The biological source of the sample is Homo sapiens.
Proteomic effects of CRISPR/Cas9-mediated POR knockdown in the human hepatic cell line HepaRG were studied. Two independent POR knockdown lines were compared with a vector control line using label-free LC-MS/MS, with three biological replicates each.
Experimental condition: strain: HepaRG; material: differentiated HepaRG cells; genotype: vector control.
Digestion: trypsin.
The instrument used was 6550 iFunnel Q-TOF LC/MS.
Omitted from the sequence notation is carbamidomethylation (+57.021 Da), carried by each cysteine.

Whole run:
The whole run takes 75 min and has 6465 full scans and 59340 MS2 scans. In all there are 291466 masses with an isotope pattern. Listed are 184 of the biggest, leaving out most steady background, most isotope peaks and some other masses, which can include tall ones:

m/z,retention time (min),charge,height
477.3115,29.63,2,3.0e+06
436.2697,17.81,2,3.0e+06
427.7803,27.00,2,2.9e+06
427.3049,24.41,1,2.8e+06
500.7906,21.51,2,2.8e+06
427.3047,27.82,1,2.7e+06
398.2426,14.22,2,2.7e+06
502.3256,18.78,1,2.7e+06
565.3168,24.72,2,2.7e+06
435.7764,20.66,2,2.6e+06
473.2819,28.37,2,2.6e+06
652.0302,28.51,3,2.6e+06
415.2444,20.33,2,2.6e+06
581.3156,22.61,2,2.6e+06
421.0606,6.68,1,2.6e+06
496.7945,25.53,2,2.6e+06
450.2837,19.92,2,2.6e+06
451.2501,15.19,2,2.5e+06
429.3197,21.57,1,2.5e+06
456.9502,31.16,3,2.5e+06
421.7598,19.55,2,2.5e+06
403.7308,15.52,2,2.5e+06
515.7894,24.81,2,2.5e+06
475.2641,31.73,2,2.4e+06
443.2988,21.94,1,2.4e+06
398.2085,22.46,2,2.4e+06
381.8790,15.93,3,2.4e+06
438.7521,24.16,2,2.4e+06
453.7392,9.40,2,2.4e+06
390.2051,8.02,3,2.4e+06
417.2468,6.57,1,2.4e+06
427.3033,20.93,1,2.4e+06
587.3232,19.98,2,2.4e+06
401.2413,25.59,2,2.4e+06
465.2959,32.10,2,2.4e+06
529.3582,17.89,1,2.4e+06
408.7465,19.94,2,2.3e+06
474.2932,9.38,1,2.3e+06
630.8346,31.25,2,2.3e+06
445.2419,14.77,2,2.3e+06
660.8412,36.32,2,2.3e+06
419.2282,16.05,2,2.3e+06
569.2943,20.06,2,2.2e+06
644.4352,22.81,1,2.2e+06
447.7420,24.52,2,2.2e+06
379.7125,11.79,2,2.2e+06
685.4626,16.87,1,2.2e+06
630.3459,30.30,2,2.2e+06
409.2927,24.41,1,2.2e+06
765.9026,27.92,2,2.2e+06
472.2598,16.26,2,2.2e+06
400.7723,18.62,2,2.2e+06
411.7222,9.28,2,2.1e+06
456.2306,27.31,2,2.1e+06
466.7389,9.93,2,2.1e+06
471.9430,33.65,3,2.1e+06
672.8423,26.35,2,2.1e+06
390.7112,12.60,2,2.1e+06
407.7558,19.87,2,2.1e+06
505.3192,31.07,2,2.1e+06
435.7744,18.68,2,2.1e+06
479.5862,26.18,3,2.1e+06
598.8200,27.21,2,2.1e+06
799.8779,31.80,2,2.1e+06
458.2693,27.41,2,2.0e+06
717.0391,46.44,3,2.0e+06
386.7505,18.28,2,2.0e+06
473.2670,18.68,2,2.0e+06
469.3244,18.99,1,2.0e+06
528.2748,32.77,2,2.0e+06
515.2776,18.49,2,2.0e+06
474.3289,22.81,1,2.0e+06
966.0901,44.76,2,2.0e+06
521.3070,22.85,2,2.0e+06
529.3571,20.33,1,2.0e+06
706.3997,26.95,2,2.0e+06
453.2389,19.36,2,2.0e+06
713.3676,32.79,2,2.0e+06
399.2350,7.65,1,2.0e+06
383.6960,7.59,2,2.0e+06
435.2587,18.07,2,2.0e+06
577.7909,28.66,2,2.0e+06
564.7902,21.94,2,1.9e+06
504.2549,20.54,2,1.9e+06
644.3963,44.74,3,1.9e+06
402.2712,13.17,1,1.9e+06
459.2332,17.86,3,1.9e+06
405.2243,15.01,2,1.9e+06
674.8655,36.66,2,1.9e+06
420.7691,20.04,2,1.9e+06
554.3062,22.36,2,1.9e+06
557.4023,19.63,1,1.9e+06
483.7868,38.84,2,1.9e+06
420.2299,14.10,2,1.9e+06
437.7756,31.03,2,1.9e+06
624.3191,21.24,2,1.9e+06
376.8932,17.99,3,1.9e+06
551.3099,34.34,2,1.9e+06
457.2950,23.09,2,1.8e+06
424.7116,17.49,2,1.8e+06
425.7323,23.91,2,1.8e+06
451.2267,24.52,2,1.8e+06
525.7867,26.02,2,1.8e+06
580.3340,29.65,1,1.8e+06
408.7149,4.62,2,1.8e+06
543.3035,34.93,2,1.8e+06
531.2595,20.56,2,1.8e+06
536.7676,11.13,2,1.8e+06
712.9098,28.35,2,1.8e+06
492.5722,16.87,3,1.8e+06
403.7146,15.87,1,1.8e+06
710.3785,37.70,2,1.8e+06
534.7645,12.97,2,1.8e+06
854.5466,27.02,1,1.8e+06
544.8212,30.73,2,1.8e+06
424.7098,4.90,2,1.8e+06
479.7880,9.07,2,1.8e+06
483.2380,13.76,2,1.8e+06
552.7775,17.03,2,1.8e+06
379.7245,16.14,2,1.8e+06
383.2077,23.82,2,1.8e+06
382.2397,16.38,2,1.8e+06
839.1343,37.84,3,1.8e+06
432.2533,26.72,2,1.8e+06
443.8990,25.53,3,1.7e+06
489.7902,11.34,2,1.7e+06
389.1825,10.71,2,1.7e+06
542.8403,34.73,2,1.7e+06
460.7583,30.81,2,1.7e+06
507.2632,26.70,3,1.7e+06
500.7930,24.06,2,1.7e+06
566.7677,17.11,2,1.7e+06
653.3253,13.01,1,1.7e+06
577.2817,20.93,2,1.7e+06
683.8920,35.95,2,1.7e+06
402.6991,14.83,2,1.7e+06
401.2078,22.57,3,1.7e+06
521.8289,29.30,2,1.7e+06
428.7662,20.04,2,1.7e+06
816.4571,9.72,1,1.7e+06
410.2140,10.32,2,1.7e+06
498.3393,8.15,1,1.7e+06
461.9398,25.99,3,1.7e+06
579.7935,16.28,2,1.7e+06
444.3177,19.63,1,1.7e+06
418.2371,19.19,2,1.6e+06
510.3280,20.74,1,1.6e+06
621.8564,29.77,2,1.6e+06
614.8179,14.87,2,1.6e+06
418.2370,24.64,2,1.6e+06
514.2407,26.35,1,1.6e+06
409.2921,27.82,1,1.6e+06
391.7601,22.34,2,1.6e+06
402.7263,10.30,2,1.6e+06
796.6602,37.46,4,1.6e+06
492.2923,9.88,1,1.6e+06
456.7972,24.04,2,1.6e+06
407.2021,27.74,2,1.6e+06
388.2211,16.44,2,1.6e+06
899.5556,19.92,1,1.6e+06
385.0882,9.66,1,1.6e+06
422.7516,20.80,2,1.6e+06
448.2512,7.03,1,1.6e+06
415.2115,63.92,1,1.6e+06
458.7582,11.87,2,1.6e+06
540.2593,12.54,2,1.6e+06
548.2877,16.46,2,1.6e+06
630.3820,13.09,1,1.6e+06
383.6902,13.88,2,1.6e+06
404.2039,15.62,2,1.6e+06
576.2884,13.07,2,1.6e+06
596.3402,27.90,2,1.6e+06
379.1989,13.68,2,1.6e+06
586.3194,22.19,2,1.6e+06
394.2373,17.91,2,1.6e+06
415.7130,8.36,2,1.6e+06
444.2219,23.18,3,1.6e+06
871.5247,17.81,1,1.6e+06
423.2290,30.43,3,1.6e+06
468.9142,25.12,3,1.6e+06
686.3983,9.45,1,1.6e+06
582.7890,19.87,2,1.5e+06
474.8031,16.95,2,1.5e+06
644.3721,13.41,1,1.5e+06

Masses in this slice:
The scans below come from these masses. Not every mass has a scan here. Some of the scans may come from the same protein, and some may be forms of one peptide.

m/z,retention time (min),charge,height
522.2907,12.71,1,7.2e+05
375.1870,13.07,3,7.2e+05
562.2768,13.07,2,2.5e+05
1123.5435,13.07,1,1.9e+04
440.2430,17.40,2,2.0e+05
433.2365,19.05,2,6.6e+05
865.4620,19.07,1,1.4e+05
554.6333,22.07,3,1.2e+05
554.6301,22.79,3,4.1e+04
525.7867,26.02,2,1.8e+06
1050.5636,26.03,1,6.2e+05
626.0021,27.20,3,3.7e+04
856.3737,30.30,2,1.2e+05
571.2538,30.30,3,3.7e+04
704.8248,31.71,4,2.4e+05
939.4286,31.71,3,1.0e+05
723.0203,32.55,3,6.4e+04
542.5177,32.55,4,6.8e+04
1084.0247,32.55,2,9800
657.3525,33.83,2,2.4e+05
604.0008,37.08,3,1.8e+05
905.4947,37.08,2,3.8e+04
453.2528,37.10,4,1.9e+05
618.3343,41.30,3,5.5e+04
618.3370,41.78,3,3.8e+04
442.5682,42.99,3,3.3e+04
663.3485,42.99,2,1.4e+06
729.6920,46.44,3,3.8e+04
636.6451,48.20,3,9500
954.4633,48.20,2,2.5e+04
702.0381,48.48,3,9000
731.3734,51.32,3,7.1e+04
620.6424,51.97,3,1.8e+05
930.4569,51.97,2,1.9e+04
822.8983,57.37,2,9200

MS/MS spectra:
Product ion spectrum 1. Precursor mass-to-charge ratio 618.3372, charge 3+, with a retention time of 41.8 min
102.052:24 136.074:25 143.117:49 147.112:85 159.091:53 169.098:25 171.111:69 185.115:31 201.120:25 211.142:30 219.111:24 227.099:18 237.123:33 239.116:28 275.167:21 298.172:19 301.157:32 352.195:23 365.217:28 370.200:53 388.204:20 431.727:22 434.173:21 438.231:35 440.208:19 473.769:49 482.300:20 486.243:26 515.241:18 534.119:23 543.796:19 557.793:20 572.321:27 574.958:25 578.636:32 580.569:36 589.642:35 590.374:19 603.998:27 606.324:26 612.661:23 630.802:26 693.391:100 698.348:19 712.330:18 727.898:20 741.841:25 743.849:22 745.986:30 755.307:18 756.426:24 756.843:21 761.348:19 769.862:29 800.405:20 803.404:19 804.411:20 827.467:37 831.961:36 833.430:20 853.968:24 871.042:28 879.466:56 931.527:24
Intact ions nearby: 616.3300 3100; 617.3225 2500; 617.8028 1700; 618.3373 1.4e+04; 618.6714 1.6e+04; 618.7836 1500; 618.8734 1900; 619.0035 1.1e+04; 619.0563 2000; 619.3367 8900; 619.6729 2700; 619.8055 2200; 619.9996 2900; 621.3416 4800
Annotated peaks:
mz,ion
147.112,y1
159.091,immonium W
201.120,y2-NH3
365.217,y3
370.200,b6-NH3^2
431.727,y7-NH3^2
515.241,DK[+43.0058]EV internal
612.661,precursor-NH3^3
693.391,y6
756.426,b6
827.467,b7
879.466,y7
Candidates:
1. LKDK[+43.0058]EVAFWTNLFAK	0.15
2. [+43.0058]-LKDKEVAFWTNLFAK	0.15
3. LK[+43.0058]DKEVAFWTNLFAK	0.10
Same sequence; the site is what is uncertain.
From: Liver carboxylesterase 1 (CES1, P23141), if the peptide is right

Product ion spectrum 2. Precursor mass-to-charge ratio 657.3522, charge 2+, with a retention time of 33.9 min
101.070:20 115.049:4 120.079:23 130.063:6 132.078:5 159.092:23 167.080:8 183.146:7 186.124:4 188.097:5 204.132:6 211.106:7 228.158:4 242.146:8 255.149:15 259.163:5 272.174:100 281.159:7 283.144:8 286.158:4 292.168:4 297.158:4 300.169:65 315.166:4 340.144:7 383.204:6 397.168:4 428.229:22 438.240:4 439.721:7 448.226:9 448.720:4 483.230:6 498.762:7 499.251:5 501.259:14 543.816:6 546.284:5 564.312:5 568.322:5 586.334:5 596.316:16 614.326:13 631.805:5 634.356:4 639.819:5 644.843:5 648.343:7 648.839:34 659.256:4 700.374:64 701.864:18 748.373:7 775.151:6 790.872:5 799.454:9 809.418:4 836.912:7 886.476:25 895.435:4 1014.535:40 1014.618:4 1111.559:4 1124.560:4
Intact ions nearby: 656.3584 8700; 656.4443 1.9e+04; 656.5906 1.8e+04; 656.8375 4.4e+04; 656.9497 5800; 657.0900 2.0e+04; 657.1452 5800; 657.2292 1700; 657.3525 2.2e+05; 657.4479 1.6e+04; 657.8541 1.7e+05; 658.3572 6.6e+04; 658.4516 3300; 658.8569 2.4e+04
Annotated peaks:
mz,ion
101.070,immonium Q
159.092,immonium W
272.174,a2
297.158,QSV-H2O internal
300.169,b2
315.166,QSV internal
428.229,b3
498.762,y8-H2O^2
499.251,y8-NH3^2
564.312,y9^2
586.334,a5
596.316,b5-H2O
614.326,b5
648.343,precursor-H2O^2
648.839,precursor-NH3^2
700.374,y5
886.476,y7
1014.535,y8
Candidates:
1. WIQSVPIWER	0.99
From: Sulfotransferase 2A1 (SULT2A1, Q06520)

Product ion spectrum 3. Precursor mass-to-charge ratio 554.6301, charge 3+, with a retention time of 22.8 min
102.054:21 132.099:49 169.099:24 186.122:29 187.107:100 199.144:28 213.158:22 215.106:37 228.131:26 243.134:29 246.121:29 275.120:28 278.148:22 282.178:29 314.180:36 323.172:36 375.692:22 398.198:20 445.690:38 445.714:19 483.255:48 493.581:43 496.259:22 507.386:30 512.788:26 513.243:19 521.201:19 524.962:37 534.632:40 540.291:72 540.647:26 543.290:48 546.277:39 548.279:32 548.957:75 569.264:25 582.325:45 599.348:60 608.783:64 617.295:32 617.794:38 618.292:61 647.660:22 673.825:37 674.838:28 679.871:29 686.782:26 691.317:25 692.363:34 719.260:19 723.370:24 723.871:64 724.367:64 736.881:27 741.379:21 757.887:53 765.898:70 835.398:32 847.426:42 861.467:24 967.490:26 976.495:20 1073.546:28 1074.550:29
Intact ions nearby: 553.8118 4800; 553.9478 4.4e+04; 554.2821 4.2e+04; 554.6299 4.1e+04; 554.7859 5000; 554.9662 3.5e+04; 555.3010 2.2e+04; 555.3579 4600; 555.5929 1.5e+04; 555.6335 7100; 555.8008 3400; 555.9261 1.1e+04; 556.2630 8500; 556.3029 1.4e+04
Annotated peaks:
mz,ion
102.054,immonium E
132.099,y1
243.134,y2-H2O
282.178,b3-NH3
323.172,PPQ internal
548.957,precursor-NH3^3
582.325,b5-NH3
599.348,b5
673.825,y11-NH3^2
692.363,b12-H2O^2
723.370,y6-H2O
741.379,y6
765.898,b13^2
Candidates:
1. KAVEK[+43.0058]PPQTEHIEL	0.25
2. K[+43.0058]AVEKPPQTEHIEL	0.10
3. [+43.0058]-KAVEKPPQTEHIEL	0.05
Same sequence; the site is what is uncertain.
From: Liver carboxylesterase 1 (CES1, P23141), if the peptide is right

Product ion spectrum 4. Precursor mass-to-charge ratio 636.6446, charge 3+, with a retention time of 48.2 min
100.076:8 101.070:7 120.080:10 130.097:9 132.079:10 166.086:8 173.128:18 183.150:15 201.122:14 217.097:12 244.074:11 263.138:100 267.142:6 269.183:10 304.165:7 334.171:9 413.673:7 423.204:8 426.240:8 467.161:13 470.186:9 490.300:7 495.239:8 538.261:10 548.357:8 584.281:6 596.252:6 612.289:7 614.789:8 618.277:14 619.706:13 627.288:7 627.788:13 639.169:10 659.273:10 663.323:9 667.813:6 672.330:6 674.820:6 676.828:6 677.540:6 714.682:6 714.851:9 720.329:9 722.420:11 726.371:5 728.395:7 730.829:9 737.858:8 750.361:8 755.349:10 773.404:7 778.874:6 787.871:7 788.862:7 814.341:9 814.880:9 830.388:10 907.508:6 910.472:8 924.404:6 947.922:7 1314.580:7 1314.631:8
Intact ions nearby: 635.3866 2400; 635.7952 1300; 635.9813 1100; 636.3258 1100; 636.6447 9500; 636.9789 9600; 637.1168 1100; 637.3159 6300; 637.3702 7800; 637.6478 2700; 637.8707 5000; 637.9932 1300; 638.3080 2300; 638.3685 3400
Annotated peaks:
mz,ion
120.080,immonium F
166.086,y1
173.128,a2
201.122,b2
263.138,y2
304.165,VFG internal
334.171,y3
538.261,y5
627.288,b12-H2O^2
676.828,b13-H2O^2
750.361,b14-H2O^2
778.874,b15-H2O^2
787.871,b15^2
788.862,y15-H2O^2
924.404,b9
Candidates:
1. TVIGDHGDELFSVFGAPF	0.85
From: Liver carboxylesterase 1 (CES1, P23141)

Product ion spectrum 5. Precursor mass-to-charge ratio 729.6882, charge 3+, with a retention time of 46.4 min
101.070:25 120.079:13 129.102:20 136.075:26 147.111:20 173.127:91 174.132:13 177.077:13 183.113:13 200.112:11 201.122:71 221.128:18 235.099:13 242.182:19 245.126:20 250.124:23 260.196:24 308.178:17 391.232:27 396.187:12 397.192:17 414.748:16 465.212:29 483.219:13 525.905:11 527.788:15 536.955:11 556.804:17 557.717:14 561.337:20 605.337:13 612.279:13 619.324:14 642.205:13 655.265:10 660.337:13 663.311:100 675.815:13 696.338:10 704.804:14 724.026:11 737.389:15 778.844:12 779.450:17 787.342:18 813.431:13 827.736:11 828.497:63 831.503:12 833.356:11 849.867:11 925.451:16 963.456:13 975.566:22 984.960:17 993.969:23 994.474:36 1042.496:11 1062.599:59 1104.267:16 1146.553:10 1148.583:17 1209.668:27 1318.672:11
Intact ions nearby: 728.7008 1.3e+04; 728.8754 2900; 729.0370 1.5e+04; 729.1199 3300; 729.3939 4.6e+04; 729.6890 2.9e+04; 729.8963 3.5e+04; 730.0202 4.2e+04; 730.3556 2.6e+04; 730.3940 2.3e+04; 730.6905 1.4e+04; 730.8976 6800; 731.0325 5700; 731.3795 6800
Annotated peaks:
mz,ion
120.079,immonium F
129.102,y1-H2O
147.111,y1
173.127,a2
183.113,b2-H2O
201.122,b2
242.182,y2-H2O
260.196,y2
308.178,y6-NH3^2
556.804,y10^2
655.265,b12^2
704.804,b13^2
779.450,y7
833.356,b16-H2O^2
984.960,y18-H2O^2
993.969,y18^2
994.474,y18^2+i
Candidates:
1. TVIGDHGDELFSVFGAPFLK plus a potassium ion in place of a proton (+37.956 Da), site not determined	0.35
From: Liver carboxylesterase 1 (CES1, P23141), if the peptide is right

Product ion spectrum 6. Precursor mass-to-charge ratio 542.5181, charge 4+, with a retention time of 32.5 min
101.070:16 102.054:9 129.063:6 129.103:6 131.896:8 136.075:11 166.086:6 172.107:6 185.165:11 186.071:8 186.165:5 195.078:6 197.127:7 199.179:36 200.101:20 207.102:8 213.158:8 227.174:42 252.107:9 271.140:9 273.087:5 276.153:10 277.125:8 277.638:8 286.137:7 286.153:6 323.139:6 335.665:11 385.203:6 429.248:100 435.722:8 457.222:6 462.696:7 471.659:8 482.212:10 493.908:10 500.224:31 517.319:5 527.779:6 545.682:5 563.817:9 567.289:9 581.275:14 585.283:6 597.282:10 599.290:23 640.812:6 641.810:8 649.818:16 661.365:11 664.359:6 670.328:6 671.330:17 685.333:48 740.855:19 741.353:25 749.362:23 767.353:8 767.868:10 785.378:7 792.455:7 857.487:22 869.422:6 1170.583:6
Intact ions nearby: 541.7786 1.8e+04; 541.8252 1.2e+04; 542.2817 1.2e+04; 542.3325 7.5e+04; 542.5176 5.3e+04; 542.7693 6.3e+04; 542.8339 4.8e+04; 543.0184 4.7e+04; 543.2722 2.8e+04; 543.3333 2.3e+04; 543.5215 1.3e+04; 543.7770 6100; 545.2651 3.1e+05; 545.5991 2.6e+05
Annotated peaks:
mz,ion
101.070,immonium Q
102.054,immonium E
129.103,y1-H2O
252.107,b2
271.140,AQA internal
276.153,y2
335.665,b6^2
457.222,y11^3
482.212,b4-H2O
500.224,b4
527.779,y8^2
581.275,b5-H2O
585.283,y9^2
599.290,b5
640.812,y10-H2O^2
649.818,y10^2
664.359,y5
670.328,b6
685.333,y11^2
740.855,y12-NH3^2
741.353,y12-NH3^2+i
749.362,y12^2
792.455,y6
869.422,b8
Candidates:
1. NHFTVAQAEDFDKLFQEK	0.99
From: Sulfotransferase 2A1 (SULT2A1, Q06520)

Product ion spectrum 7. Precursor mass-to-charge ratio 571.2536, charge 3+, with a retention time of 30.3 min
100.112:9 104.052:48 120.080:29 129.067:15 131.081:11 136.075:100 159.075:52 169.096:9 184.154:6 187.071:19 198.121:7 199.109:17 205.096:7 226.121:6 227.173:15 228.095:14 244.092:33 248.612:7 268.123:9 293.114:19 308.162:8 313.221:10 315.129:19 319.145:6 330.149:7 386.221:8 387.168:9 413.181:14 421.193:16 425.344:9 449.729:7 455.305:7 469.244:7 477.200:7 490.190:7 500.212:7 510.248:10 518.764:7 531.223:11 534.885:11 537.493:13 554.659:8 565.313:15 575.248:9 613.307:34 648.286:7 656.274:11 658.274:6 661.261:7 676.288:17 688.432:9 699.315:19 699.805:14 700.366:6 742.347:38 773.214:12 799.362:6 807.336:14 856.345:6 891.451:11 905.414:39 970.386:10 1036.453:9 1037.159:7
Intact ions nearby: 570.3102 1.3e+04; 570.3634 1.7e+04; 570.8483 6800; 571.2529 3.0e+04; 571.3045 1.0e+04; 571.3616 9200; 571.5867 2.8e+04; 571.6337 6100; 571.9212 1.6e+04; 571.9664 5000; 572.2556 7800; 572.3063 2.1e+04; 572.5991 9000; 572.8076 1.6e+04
Annotated peaks:
mz,ion
104.052,immonium M
120.080,immonium F
129.067,AG internal
136.075,immonium Y
159.075,a2
169.096,AP internal
187.071,b2
199.109,PT internal
244.092,b3
293.114,YE internal
315.129,b4
613.307,y4
656.274,PTYMY internal
676.288,b7
699.315,y10^2
742.347,y5
807.336,b8
905.414,y6
970.386,b9
1036.453,y7
Candidates:
1. DAGAPTYMYEFQYR	0.99
From: Liver carboxylesterase 1 (CES1, P23141)

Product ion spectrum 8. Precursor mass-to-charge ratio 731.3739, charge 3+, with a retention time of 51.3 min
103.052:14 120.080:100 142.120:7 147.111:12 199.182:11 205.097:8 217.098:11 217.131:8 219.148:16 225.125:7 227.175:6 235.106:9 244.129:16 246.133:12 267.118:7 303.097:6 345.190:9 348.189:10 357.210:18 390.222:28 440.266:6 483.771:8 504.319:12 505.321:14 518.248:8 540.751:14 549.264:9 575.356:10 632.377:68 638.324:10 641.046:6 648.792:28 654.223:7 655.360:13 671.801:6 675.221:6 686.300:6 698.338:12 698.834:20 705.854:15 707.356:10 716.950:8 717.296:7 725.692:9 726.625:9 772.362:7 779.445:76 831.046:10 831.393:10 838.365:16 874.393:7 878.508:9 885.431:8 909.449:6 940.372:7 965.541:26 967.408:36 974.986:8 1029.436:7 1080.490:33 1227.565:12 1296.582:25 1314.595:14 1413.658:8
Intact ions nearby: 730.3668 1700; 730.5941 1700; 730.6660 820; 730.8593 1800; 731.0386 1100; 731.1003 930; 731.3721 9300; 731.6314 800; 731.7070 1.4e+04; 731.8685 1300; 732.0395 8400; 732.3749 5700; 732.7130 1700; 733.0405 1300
Annotated peaks:
mz,ion
120.080,immonium F
147.111,y1
205.097,FG internal
217.098,FS-H2O internal
235.106,FS internal
244.129,b2
348.189,LFS internal
357.210,b3
390.222,y7^2
504.319,y4
540.751,b10^2
575.356,y5
632.377,y6
648.792,b12-H2O^2
698.338,b13-H2O^2
698.834,b13-H2O^2+i
725.692,precursor-NH3^3
779.445,y7
838.365,b8
878.508,y8
909.449,y17-H2O^2
965.541,y9
967.408,b9
974.986,y18^2
1080.490,b10
1227.565,b11
1296.582,b12-H2O
1314.595,b12
1413.658,b13
Candidates:
1. [+43.0058]-TVIGDHGDELFSVFGAPFLK	0.70
From: Liver carboxylesterase 1 (CES1, P23141), if the peptide is right

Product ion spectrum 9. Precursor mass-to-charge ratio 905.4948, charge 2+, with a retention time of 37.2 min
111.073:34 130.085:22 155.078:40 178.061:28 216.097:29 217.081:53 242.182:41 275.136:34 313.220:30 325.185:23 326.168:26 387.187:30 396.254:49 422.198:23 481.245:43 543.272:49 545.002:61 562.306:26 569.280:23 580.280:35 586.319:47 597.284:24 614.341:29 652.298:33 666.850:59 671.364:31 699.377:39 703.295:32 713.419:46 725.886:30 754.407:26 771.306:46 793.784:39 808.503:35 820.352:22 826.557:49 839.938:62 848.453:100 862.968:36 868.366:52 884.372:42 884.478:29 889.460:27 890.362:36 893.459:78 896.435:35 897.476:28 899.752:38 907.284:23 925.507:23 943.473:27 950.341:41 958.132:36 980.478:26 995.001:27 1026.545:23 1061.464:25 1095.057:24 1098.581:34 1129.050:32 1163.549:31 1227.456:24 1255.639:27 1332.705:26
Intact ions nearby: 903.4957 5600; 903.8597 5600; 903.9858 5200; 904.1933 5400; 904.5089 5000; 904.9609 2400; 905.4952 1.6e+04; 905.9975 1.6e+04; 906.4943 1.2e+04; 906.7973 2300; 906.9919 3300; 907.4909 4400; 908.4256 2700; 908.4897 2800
Annotated peaks:
mz,ion
130.085,y1-NH3
242.182,b2
614.341,b5
666.850,b11^2
713.419,b6
839.938,y14-H2O^2
1026.545,y8
1332.705,b11
Candidates:
1. LKDKEVAFWTNLFAK	0.90
From: Liver carboxylesterase 1 (CES1, P23141)

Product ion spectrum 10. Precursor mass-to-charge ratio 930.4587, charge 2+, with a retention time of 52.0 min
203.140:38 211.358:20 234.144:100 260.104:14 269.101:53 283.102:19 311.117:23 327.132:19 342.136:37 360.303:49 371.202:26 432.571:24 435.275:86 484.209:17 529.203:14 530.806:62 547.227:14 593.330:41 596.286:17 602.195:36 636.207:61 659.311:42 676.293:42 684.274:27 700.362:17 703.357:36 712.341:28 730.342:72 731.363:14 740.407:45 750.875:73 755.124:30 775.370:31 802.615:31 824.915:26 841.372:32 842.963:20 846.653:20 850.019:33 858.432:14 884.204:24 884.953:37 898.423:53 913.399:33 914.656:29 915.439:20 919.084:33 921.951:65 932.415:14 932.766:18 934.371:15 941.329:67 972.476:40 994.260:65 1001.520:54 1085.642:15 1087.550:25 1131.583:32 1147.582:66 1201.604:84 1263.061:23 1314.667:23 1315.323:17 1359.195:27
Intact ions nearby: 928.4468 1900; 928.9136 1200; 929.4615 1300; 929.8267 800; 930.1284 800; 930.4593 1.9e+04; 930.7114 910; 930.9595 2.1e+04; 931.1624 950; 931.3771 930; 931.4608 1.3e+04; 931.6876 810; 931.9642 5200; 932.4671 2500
Annotated peaks:
mz,ion
234.144,y2
342.136,b4-H2O
371.202,y3
529.203,b5-NH3
659.311,b6
712.341,b7-H2O
730.342,b7
750.875,y12^2
841.372,b8-H2O
858.432,y14^2
921.951,precursor-NH3^2
972.476,b9
1001.520,y8
1201.604,y10
1314.667,y11
Candidates:
1. SGTNWLAEILCLMHSK	0.99
From: Sulfotransferase 2A1 (SULT2A1, Q06520)

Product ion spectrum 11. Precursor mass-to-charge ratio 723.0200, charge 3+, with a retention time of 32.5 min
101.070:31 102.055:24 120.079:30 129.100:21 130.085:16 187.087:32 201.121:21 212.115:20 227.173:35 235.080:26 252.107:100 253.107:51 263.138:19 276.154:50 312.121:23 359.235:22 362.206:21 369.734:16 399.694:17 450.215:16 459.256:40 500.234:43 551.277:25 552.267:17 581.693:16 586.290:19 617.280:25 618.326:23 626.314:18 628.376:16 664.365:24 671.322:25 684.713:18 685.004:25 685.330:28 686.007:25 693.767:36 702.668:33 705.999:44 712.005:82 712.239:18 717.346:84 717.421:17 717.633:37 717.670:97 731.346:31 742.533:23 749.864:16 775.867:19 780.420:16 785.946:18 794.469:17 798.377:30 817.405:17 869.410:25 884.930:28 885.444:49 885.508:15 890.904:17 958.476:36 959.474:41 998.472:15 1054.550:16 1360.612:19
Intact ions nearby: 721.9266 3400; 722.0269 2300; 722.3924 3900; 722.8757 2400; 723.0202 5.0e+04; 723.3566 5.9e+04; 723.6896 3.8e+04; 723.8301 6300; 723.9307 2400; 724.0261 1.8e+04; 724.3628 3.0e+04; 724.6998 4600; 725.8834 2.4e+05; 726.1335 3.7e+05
The same neutral mass as scan 6, in a different charge state and at about the same time. The peaks in common include that scan's b2, b4, b8, y2, y5 and y11^2.
Annotated peaks:
mz,ion
101.070,immonium Q
102.055,immonium E
120.079,immonium F
129.100,y1-H2O
130.085,y1-NH3
235.080,b2-NH3
252.107,b2
276.154,y2
399.694,b7^2
500.234,b4
551.277,y4
664.365,y5
685.004,y17^3
685.330,y11^2
717.346,precursor-NH3^3
775.867,y13-H2O^2
798.377,b7
869.410,b8
884.930,y15^2
958.476,y16^2
998.472,b9
1054.550,y8
Candidates:
1. NHFTVAQAEDFDKLFQEK	0.99
From: Sulfotransferase 2A1 (SULT2A1, Q06520)

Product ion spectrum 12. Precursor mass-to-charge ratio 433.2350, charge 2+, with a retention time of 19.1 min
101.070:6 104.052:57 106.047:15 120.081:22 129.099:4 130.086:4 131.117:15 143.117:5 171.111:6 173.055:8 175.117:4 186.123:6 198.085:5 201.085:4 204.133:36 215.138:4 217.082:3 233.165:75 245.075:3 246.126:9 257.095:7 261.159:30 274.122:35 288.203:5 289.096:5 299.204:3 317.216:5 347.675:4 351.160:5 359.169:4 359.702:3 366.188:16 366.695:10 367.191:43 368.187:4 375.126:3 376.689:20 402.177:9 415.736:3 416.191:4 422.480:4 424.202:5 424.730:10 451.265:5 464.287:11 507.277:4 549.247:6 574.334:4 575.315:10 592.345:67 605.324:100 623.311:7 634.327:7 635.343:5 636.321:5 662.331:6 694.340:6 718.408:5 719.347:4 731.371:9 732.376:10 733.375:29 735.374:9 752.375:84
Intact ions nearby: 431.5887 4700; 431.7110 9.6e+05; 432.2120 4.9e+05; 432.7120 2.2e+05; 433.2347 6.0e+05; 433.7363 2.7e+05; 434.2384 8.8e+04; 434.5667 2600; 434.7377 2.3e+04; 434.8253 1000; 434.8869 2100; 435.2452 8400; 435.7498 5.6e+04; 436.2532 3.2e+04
Annotated peaks:
mz,ion
101.070,immonium Q
120.081,immonium F
130.086,y1-NH3
186.123,y2-H2O
204.133,y2
246.126,a2
274.122,b2
299.204,y3-H2O
317.216,y3
376.689,y6^2
402.177,b3
464.287,y4
549.247,b4
575.315,y5-NH3
592.345,y5
662.331,b5
719.347,b6
752.375,y6
Candidates:
1. ICQFLGK	0.99
From: Sulfotransferase 2A1 (SULT2A1, Q06520)

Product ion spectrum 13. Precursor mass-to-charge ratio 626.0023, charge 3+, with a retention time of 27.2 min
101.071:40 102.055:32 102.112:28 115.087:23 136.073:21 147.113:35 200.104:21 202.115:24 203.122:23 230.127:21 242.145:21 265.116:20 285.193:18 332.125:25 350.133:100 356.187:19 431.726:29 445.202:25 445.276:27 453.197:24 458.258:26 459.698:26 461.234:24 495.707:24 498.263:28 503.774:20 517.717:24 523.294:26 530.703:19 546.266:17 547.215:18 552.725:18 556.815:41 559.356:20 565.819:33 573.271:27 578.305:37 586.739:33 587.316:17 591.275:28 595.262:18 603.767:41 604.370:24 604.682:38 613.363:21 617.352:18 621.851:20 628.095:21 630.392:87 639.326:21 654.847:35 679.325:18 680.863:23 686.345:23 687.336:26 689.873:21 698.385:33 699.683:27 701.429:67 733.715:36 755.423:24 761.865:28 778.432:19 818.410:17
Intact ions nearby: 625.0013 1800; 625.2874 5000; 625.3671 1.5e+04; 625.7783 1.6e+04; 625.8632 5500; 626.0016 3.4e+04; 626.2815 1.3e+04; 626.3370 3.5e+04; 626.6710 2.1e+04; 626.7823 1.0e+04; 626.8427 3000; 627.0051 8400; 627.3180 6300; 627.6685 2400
Annotated peaks:
mz,ion
101.071,immonium Q
102.055,a1
136.073,immonium Y
147.113,y1
332.125,b3-H2O
350.133,b3
445.202,b4-H2O
559.356,y4
573.271,b5-H2O
578.305,y11-NH3^2
591.275,b5
613.363,y5-NH3
630.392,y5
686.345,b6-H2O
687.336,b6-NH3
698.385,y13-H2O^2
701.429,y6
755.423,y14-NH3^2
Candidates:
1. EGYLQIGANTQAAQK[+43.0058]LK	0.30
2. EGYLQIGANTQAAQKLK[+43.0058]	0.10
Same sequence; the site is what is uncertain.
From: Liver carboxylesterase 1 (CES1, P23141), if the peptide is right

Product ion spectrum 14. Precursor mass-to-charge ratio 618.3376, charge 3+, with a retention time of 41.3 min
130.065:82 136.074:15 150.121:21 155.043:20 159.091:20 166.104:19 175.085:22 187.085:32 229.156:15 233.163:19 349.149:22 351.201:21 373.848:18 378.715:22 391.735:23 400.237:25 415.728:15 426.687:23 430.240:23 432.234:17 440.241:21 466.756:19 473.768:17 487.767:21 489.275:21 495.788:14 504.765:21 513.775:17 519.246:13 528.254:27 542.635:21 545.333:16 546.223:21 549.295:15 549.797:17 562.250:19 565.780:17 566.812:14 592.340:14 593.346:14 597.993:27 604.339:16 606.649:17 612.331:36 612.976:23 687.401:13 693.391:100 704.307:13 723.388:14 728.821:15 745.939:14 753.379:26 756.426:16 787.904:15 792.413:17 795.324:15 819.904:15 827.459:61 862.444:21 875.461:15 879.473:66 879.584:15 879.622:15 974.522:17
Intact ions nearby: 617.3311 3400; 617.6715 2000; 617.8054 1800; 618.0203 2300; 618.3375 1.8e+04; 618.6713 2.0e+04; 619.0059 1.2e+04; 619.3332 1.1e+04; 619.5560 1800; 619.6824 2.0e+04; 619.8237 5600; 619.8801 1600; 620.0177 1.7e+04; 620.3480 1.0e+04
Annotated peaks:
mz,ion
159.091,immonium W
378.715,b6^2
440.241,y7^2
487.767,b8^2
504.765,y8-H2O^2
513.775,y8^2
549.295,y9^2
549.797,y9^2+i
592.340,y5
612.331,precursor-H2O^3
693.391,y6
756.426,b6
827.459,b7
862.444,y7-NH3
879.473,y7
974.522,b8
Candidates:
1. LKDK[+43.0058]EVAFWTNLFAK	0.15
2. LK[+43.0058]DKEVAFWTNLFAK	0.10
3. [+43.0058]-LKDKEVAFWTNLFAK	0.10
Same sequence; the site is what is uncertain.
From: Liver carboxylesterase 1 (CES1, P23141), if the peptide is right

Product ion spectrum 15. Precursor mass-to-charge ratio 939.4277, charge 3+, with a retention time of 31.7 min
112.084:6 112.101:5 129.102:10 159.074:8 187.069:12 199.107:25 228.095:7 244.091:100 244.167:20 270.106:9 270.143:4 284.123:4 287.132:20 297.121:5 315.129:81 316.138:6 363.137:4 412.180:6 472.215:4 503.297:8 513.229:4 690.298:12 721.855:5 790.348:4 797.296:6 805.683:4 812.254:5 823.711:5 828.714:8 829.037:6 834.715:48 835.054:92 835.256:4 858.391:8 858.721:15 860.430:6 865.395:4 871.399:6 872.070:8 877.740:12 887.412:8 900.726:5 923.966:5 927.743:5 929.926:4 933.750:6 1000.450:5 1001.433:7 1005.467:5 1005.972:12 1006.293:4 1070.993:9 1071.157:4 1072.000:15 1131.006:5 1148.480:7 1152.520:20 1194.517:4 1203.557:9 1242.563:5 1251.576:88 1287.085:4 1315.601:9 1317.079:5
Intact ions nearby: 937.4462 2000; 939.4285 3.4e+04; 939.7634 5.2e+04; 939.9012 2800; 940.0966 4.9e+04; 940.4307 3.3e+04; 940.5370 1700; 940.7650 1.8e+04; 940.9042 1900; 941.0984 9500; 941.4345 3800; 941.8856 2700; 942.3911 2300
Against scan 7, this peptide measures about 1104.52 Da heavier. The peaks in common include that scan's b2, b3 and b4. Shifted by that mass, divided by the ion's charge: that scan's y10^2 to 1251.576 (y20^2 here).
Annotated peaks:
mz,ion
129.102,y1-H2O
159.074,a2
187.069,b2
199.107,PT internal
244.091,b3
244.167,y2
270.143,APT internal
287.132,a4
297.121,b4-H2O
315.129,b4
412.180,b5
503.297,y4
513.229,b6
721.855,y12^2
858.391,y21^3
858.721,y21^3+i
933.750,precursor-NH3^3
1005.467,y16^2
1005.972,y16^2+i
1070.993,y17^2
1148.480,b20-H2O^2
1152.520,y18^2
1194.517,y19-NH3^2
1242.563,y20-H2O^2
1251.576,y20^2
1287.085,y21^2
1315.601,y22^2
Candidates:
1. DAGAPTYMYEFQYRPSFSSDMKPK	0.90
From: Liver carboxylesterase 1 (CES1, P23141)

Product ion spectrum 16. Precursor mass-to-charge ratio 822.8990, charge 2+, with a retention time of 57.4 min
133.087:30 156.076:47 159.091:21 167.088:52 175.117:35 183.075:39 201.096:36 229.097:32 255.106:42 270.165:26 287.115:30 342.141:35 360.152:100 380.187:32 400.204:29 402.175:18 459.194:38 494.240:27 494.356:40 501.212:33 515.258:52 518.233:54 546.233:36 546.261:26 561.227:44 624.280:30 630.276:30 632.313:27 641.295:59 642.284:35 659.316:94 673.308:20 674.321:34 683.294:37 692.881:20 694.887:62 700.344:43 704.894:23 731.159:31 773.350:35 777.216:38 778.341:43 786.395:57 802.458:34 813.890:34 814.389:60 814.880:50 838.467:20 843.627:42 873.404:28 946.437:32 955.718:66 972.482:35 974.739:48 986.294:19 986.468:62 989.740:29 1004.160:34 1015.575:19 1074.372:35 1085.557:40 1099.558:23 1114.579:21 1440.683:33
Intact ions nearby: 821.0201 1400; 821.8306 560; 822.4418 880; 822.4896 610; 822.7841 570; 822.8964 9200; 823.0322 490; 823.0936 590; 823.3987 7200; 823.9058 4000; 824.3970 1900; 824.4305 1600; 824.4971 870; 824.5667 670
Compared with scan 10, this peptide measures about 215.12 Da lighter. Shared peaks include that scan's b6 and b9. Shifted by that mass: scan 10's y8 to 786.395 (y6 here), y10 to 986.468 (y8 here), y11 to 1099.558 (y9 here).
Annotated peaks:
mz,ion
156.076,y1
159.091,immonium W
287.115,y2
342.141,b4-H2O
360.152,b4
400.204,y3
402.175,TNW internal
459.194,GTNW internal
515.258,TNWL internal
518.233,a5
546.233,b5
641.295,b6-H2O
642.284,b6-NH3
659.316,b6
673.308,y5
700.344,y11^2
786.395,y6
813.890,precursor-H2O^2
814.389,precursor-NH3^2
972.482,b9
986.468,y8
1085.557,b10
1099.558,y9
Candidates:
1. SGTNWLAEILCLMH	0.99
From: Sulfotransferase 2A1 (SULT2A1, Q06520)

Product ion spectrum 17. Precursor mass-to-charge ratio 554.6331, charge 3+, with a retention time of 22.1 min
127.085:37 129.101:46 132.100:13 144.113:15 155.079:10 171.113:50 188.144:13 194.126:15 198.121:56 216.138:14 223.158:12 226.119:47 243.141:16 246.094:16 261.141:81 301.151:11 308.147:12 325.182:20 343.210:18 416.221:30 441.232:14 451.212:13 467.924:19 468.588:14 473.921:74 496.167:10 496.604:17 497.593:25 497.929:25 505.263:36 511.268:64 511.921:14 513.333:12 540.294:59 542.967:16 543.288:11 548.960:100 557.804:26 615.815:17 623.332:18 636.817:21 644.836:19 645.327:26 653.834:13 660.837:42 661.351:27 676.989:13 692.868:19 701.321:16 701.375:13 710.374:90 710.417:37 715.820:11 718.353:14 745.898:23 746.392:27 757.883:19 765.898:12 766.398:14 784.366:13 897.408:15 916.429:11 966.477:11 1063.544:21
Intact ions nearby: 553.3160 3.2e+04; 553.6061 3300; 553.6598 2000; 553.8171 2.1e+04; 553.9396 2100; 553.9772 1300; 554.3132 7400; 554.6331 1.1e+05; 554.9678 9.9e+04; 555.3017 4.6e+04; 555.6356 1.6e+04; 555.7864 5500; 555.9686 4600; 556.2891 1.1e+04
Annotated peaks:
mz,ion
132.100,y1
144.113,a1
226.119,b2-NH3
243.141,b2
261.141,y2
325.182,b3-NH3
473.921,y12^3
497.593,y13^3
497.929,y13^3+i
548.960,precursor-NH3^3
644.836,b11^2
660.837,y11^2
692.868,b12-NH3^2
701.375,b12^2
710.374,y12^2
745.898,y13^2
765.898,b13^2
766.398,b13^2+i
966.477,y8
1063.544,y9
Candidates:
1. K[+43.0058]AVEKPPQTEHIEL	0.70
2. [+43.0058]-KAVEKPPQTEHIEL	0.15
Same sequence; the site is what is uncertain.
From: Liver carboxylesterase 1 (CES1, P23141)

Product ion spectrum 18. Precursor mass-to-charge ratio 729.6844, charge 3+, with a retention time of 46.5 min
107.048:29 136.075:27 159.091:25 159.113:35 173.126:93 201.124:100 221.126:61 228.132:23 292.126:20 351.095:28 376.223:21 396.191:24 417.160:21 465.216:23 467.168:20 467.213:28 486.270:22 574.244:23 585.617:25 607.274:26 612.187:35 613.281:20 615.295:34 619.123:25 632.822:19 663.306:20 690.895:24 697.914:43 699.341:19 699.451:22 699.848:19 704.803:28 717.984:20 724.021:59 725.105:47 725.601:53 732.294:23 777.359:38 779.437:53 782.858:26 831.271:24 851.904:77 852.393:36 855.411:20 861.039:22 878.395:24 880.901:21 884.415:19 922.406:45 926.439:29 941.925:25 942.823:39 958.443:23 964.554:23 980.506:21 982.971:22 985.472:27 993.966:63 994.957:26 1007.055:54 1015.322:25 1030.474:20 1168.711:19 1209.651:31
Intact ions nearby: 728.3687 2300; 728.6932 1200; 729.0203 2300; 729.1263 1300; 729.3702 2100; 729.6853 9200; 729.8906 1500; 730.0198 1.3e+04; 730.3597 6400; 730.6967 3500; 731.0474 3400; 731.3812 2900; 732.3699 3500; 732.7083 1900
Annotated peaks: none
Candidates: unidentified

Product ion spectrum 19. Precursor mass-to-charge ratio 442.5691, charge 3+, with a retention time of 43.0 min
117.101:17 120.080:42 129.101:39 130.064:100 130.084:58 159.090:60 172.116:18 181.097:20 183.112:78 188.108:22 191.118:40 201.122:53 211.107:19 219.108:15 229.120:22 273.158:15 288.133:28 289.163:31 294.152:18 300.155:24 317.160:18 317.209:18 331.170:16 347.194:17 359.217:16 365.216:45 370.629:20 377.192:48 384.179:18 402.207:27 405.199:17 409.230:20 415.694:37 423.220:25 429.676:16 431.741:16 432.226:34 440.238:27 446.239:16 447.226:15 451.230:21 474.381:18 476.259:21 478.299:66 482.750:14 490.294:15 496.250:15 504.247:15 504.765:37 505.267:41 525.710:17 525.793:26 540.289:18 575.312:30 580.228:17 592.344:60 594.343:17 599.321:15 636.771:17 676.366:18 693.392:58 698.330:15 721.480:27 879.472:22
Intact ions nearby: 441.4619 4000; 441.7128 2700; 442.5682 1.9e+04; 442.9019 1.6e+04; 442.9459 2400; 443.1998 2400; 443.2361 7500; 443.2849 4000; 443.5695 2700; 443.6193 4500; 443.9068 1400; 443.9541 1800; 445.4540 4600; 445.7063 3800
Annotated peaks:
mz,ion
120.080,immonium F
129.101,y1-H2O
130.084,y1-NH3
159.090,immonium W
183.112,y3^2
201.122,a2
211.107,b2-H2O
229.120,b2
288.133,WT internal
300.155,b3
347.194,y6^2
365.216,y3
440.238,y7^2
446.239,NLFA internal
447.226,b4
478.299,y4
504.765,y8-H2O^2
505.267,y8-NH3^2
540.289,y9-H2O^2
575.312,y5-NH3
592.344,y5
676.366,y6-NH3
693.392,y6
879.472,y7
Candidates:
1. EVAFWTNLFAK	0.99
From: Liver carboxylesterase 1 (CES1, P23141)

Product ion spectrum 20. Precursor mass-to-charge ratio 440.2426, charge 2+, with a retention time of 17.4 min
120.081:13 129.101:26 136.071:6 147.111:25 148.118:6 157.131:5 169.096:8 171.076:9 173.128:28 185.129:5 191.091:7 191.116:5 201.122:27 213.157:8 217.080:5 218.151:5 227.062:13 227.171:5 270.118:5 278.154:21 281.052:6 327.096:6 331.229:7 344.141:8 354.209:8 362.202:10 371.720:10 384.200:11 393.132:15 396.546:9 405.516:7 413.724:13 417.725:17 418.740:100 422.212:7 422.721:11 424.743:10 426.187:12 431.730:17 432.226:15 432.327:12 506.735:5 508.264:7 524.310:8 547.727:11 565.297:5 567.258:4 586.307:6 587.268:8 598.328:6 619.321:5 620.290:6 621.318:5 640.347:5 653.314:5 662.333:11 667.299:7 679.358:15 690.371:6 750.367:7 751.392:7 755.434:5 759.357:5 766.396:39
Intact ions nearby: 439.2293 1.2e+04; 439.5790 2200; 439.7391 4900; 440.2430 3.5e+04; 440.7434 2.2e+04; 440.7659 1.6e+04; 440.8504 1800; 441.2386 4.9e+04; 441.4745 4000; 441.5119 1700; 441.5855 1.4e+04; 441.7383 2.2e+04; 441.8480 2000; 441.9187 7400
Annotated peaks:
mz,ion
129.101,y1-H2O
147.111,y1
173.128,a2
201.122,b2
278.154,y2
354.209,b3-H2O
431.730,precursor-NH3^2
508.264,y4
662.333,y5-NH3
679.358,y5
766.396,y6
Candidates:
1. LSK[+43.0058]MVMK	0.90
From: Liver carboxylesterase 1 (CES1, P23141)

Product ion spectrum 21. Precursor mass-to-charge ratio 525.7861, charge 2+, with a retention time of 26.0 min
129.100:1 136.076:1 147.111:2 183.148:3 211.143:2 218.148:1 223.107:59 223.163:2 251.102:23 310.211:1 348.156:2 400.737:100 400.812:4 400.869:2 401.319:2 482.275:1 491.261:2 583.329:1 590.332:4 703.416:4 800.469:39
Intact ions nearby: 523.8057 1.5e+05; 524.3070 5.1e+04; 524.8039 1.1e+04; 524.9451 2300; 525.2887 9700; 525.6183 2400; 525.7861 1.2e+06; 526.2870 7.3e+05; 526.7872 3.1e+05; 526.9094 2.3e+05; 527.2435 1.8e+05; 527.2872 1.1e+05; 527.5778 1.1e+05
Annotated peaks:
mz,ion
129.100,y1-H2O
136.076,immonium Y
147.111,y1
183.148,PL-CO internal
211.143,PL internal
218.148,y2
223.107,a2
251.102,b2
310.211,PLV internal
348.156,b3
400.737,y7^2
482.275,y8^2
491.261,y4
583.329,PLVCI internal
590.332,y5
703.416,y6
800.469,y7
Candidates:
1. SYPLVCIAK	0.99
From: Liver carboxylesterase 1 (CES1, P23141)

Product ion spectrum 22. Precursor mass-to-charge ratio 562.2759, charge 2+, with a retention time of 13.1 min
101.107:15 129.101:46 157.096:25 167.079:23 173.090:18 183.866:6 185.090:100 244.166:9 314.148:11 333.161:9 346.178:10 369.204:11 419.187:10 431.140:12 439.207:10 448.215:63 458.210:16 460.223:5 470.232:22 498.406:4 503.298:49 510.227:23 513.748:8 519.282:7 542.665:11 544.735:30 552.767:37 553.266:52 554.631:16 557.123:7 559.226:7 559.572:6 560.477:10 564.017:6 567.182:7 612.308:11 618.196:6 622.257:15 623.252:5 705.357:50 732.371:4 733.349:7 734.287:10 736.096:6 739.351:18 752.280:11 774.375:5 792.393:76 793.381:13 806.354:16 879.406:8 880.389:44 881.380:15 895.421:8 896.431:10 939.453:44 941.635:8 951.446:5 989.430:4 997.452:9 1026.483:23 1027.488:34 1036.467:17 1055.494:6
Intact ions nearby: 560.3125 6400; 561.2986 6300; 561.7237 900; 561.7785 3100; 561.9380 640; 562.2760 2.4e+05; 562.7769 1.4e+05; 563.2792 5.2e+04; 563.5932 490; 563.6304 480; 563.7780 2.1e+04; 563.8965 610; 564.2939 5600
Annotated peaks:
mz,ion
101.107,immonium K
129.101,y1-H2O
157.096,a2
167.079,b2-H2O
185.090,b2
244.166,y2
314.148,b3-H2O
419.187,b4
470.232,y8^2
503.298,y4
513.748,y9^2
553.266,precursor-H2O^2
705.357,y6
734.287,b7-H2O
752.280,b7
774.375,y7-H2O
792.393,y7
880.389,b8
939.453,y8
1026.483,y9
Candidates:
1. PSFSSDMKPK	0.99
From: Liver carboxylesterase 1 (CES1, P23141)

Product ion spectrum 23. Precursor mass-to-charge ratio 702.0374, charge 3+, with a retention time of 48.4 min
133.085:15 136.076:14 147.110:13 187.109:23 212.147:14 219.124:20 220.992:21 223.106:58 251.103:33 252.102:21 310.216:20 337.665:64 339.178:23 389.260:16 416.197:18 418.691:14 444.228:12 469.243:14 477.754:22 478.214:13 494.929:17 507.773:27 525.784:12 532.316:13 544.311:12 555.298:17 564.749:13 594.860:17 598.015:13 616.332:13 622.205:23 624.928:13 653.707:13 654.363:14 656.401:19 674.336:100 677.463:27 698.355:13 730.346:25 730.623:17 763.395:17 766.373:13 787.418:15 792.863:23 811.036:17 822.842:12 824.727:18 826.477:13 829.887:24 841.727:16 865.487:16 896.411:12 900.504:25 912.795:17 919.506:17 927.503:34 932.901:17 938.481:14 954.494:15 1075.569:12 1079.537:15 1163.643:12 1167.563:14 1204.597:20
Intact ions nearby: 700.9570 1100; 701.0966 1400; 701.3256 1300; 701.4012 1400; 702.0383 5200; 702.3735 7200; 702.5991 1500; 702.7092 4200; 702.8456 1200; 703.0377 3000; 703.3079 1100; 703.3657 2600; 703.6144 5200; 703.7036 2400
Annotated peaks:
mz,ion
136.076,immonium Y
223.106,a2
251.103,b2
337.665,y6^2
444.228,VCIA internal
654.363,PLVCIA internal
674.336,y6
787.418,y7
900.504,y8
927.503,y16^2
1075.569,b9
1204.597,b10
Candidates:
1. SYPLVCIAK[+43.0058]ELIPEATEK	0.35
From: Liver carboxylesterase 1 (CES1, P23141), if the peptide is right

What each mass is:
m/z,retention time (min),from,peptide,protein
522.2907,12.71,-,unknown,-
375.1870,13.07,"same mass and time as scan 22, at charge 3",PSFSSDMKPK,CES1
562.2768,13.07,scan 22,PSFSSDMKPK,CES1
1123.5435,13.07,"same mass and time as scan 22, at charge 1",PSFSSDMKPK,CES1
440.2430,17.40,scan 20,LSK[+43.0058]MVMK,CES1
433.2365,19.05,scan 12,ICQFLGK,SULT2A1
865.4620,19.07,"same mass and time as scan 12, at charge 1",ICQFLGK,SULT2A1
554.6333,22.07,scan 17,K[+43.0058]AVEKPPQTEHIEL (site uncertain),CES1
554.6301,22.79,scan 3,KAVEK[+43.0058]PPQTEHIEL (only a guess),"CES1, if the peptide is right"
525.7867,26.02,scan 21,SYPLVCIAK,CES1
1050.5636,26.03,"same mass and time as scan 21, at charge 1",SYPLVCIAK,CES1
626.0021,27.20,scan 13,EGYLQIGANTQAAQK[+43.0058]LK (only a guess),"CES1, if the peptide is right"
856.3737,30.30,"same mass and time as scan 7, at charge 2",DAGAPTYMYEFQYR,CES1
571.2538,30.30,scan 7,DAGAPTYMYEFQYR,CES1
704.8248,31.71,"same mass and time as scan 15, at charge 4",DAGAPTYMYEFQYRPSFSSDMKPK,CES1
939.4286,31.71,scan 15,DAGAPTYMYEFQYRPSFSSDMKPK,CES1
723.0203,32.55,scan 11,NHFTVAQAEDFDKLFQEK,SULT2A1
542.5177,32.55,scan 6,NHFTVAQAEDFDKLFQEK,SULT2A1
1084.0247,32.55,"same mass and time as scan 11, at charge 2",NHFTVAQAEDFDKLFQEK,SULT2A1
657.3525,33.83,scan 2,WIQSVPIWER,SULT2A1
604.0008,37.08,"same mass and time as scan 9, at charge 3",LKDKEVAFWTNLFAK,CES1
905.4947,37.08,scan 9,LKDKEVAFWTNLFAK,CES1
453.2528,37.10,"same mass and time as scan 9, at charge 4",LKDKEVAFWTNLFAK,CES1
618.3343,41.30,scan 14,LKDK[+43.0058]EVAFWTNLFAK (only a guess),"CES1, if the peptide is right"
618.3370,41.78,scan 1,LKDK[+43.0058]EVAFWTNLFAK (only a guess),"CES1, if the peptide is right"
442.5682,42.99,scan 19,EVAFWTNLFAK,CES1
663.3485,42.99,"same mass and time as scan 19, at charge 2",EVAFWTNLFAK,CES1
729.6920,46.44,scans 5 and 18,TVIGDHGDELFSVFGAPFLK with a potassium ion in place of a proton (+37.956 Da); the site is not settled (only a guess),"CES1, if the peptide is right"
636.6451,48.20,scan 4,TVIGDHGDELFSVFGAPF,CES1
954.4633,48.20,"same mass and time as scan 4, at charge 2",TVIGDHGDELFSVFGAPF,CES1
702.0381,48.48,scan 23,SYPLVCIAK[+43.0058]ELIPEATEK (only a guess),"CES1, if the peptide is right"
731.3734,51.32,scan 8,[+43.0058]-TVIGDHGDELFSVFGAPFLK (uncertain),"CES1, if the peptide is right"
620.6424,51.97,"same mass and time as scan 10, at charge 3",SGTNWLAEILCLMHSK,SULT2A1
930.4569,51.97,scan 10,SGTNWLAEILCLMHSK,SULT2A1
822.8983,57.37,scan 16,SGTNWLAEILCLMH,SULT2A1

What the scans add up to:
- Scans 2, 6, 10, 11, 12 and 16: 5 peptides of Sulfotransferase 2A1 (SULT2A1, Q06520). These scans cover residues 45-60, 65-74, 198-204 and 256-273 of its 285 residues.
- Scans 4, 7, 9, 15, 17, 19, 20, 21 and 22: 9 peptides of Liver carboxylesterase 1 (CES1, P23141). These scans cover residues 385-393, 439-480, 492-498 and 539-567 of its 567 residues. Scans 1, 3, 5, 8, 13, 14 and 23 may belong here too.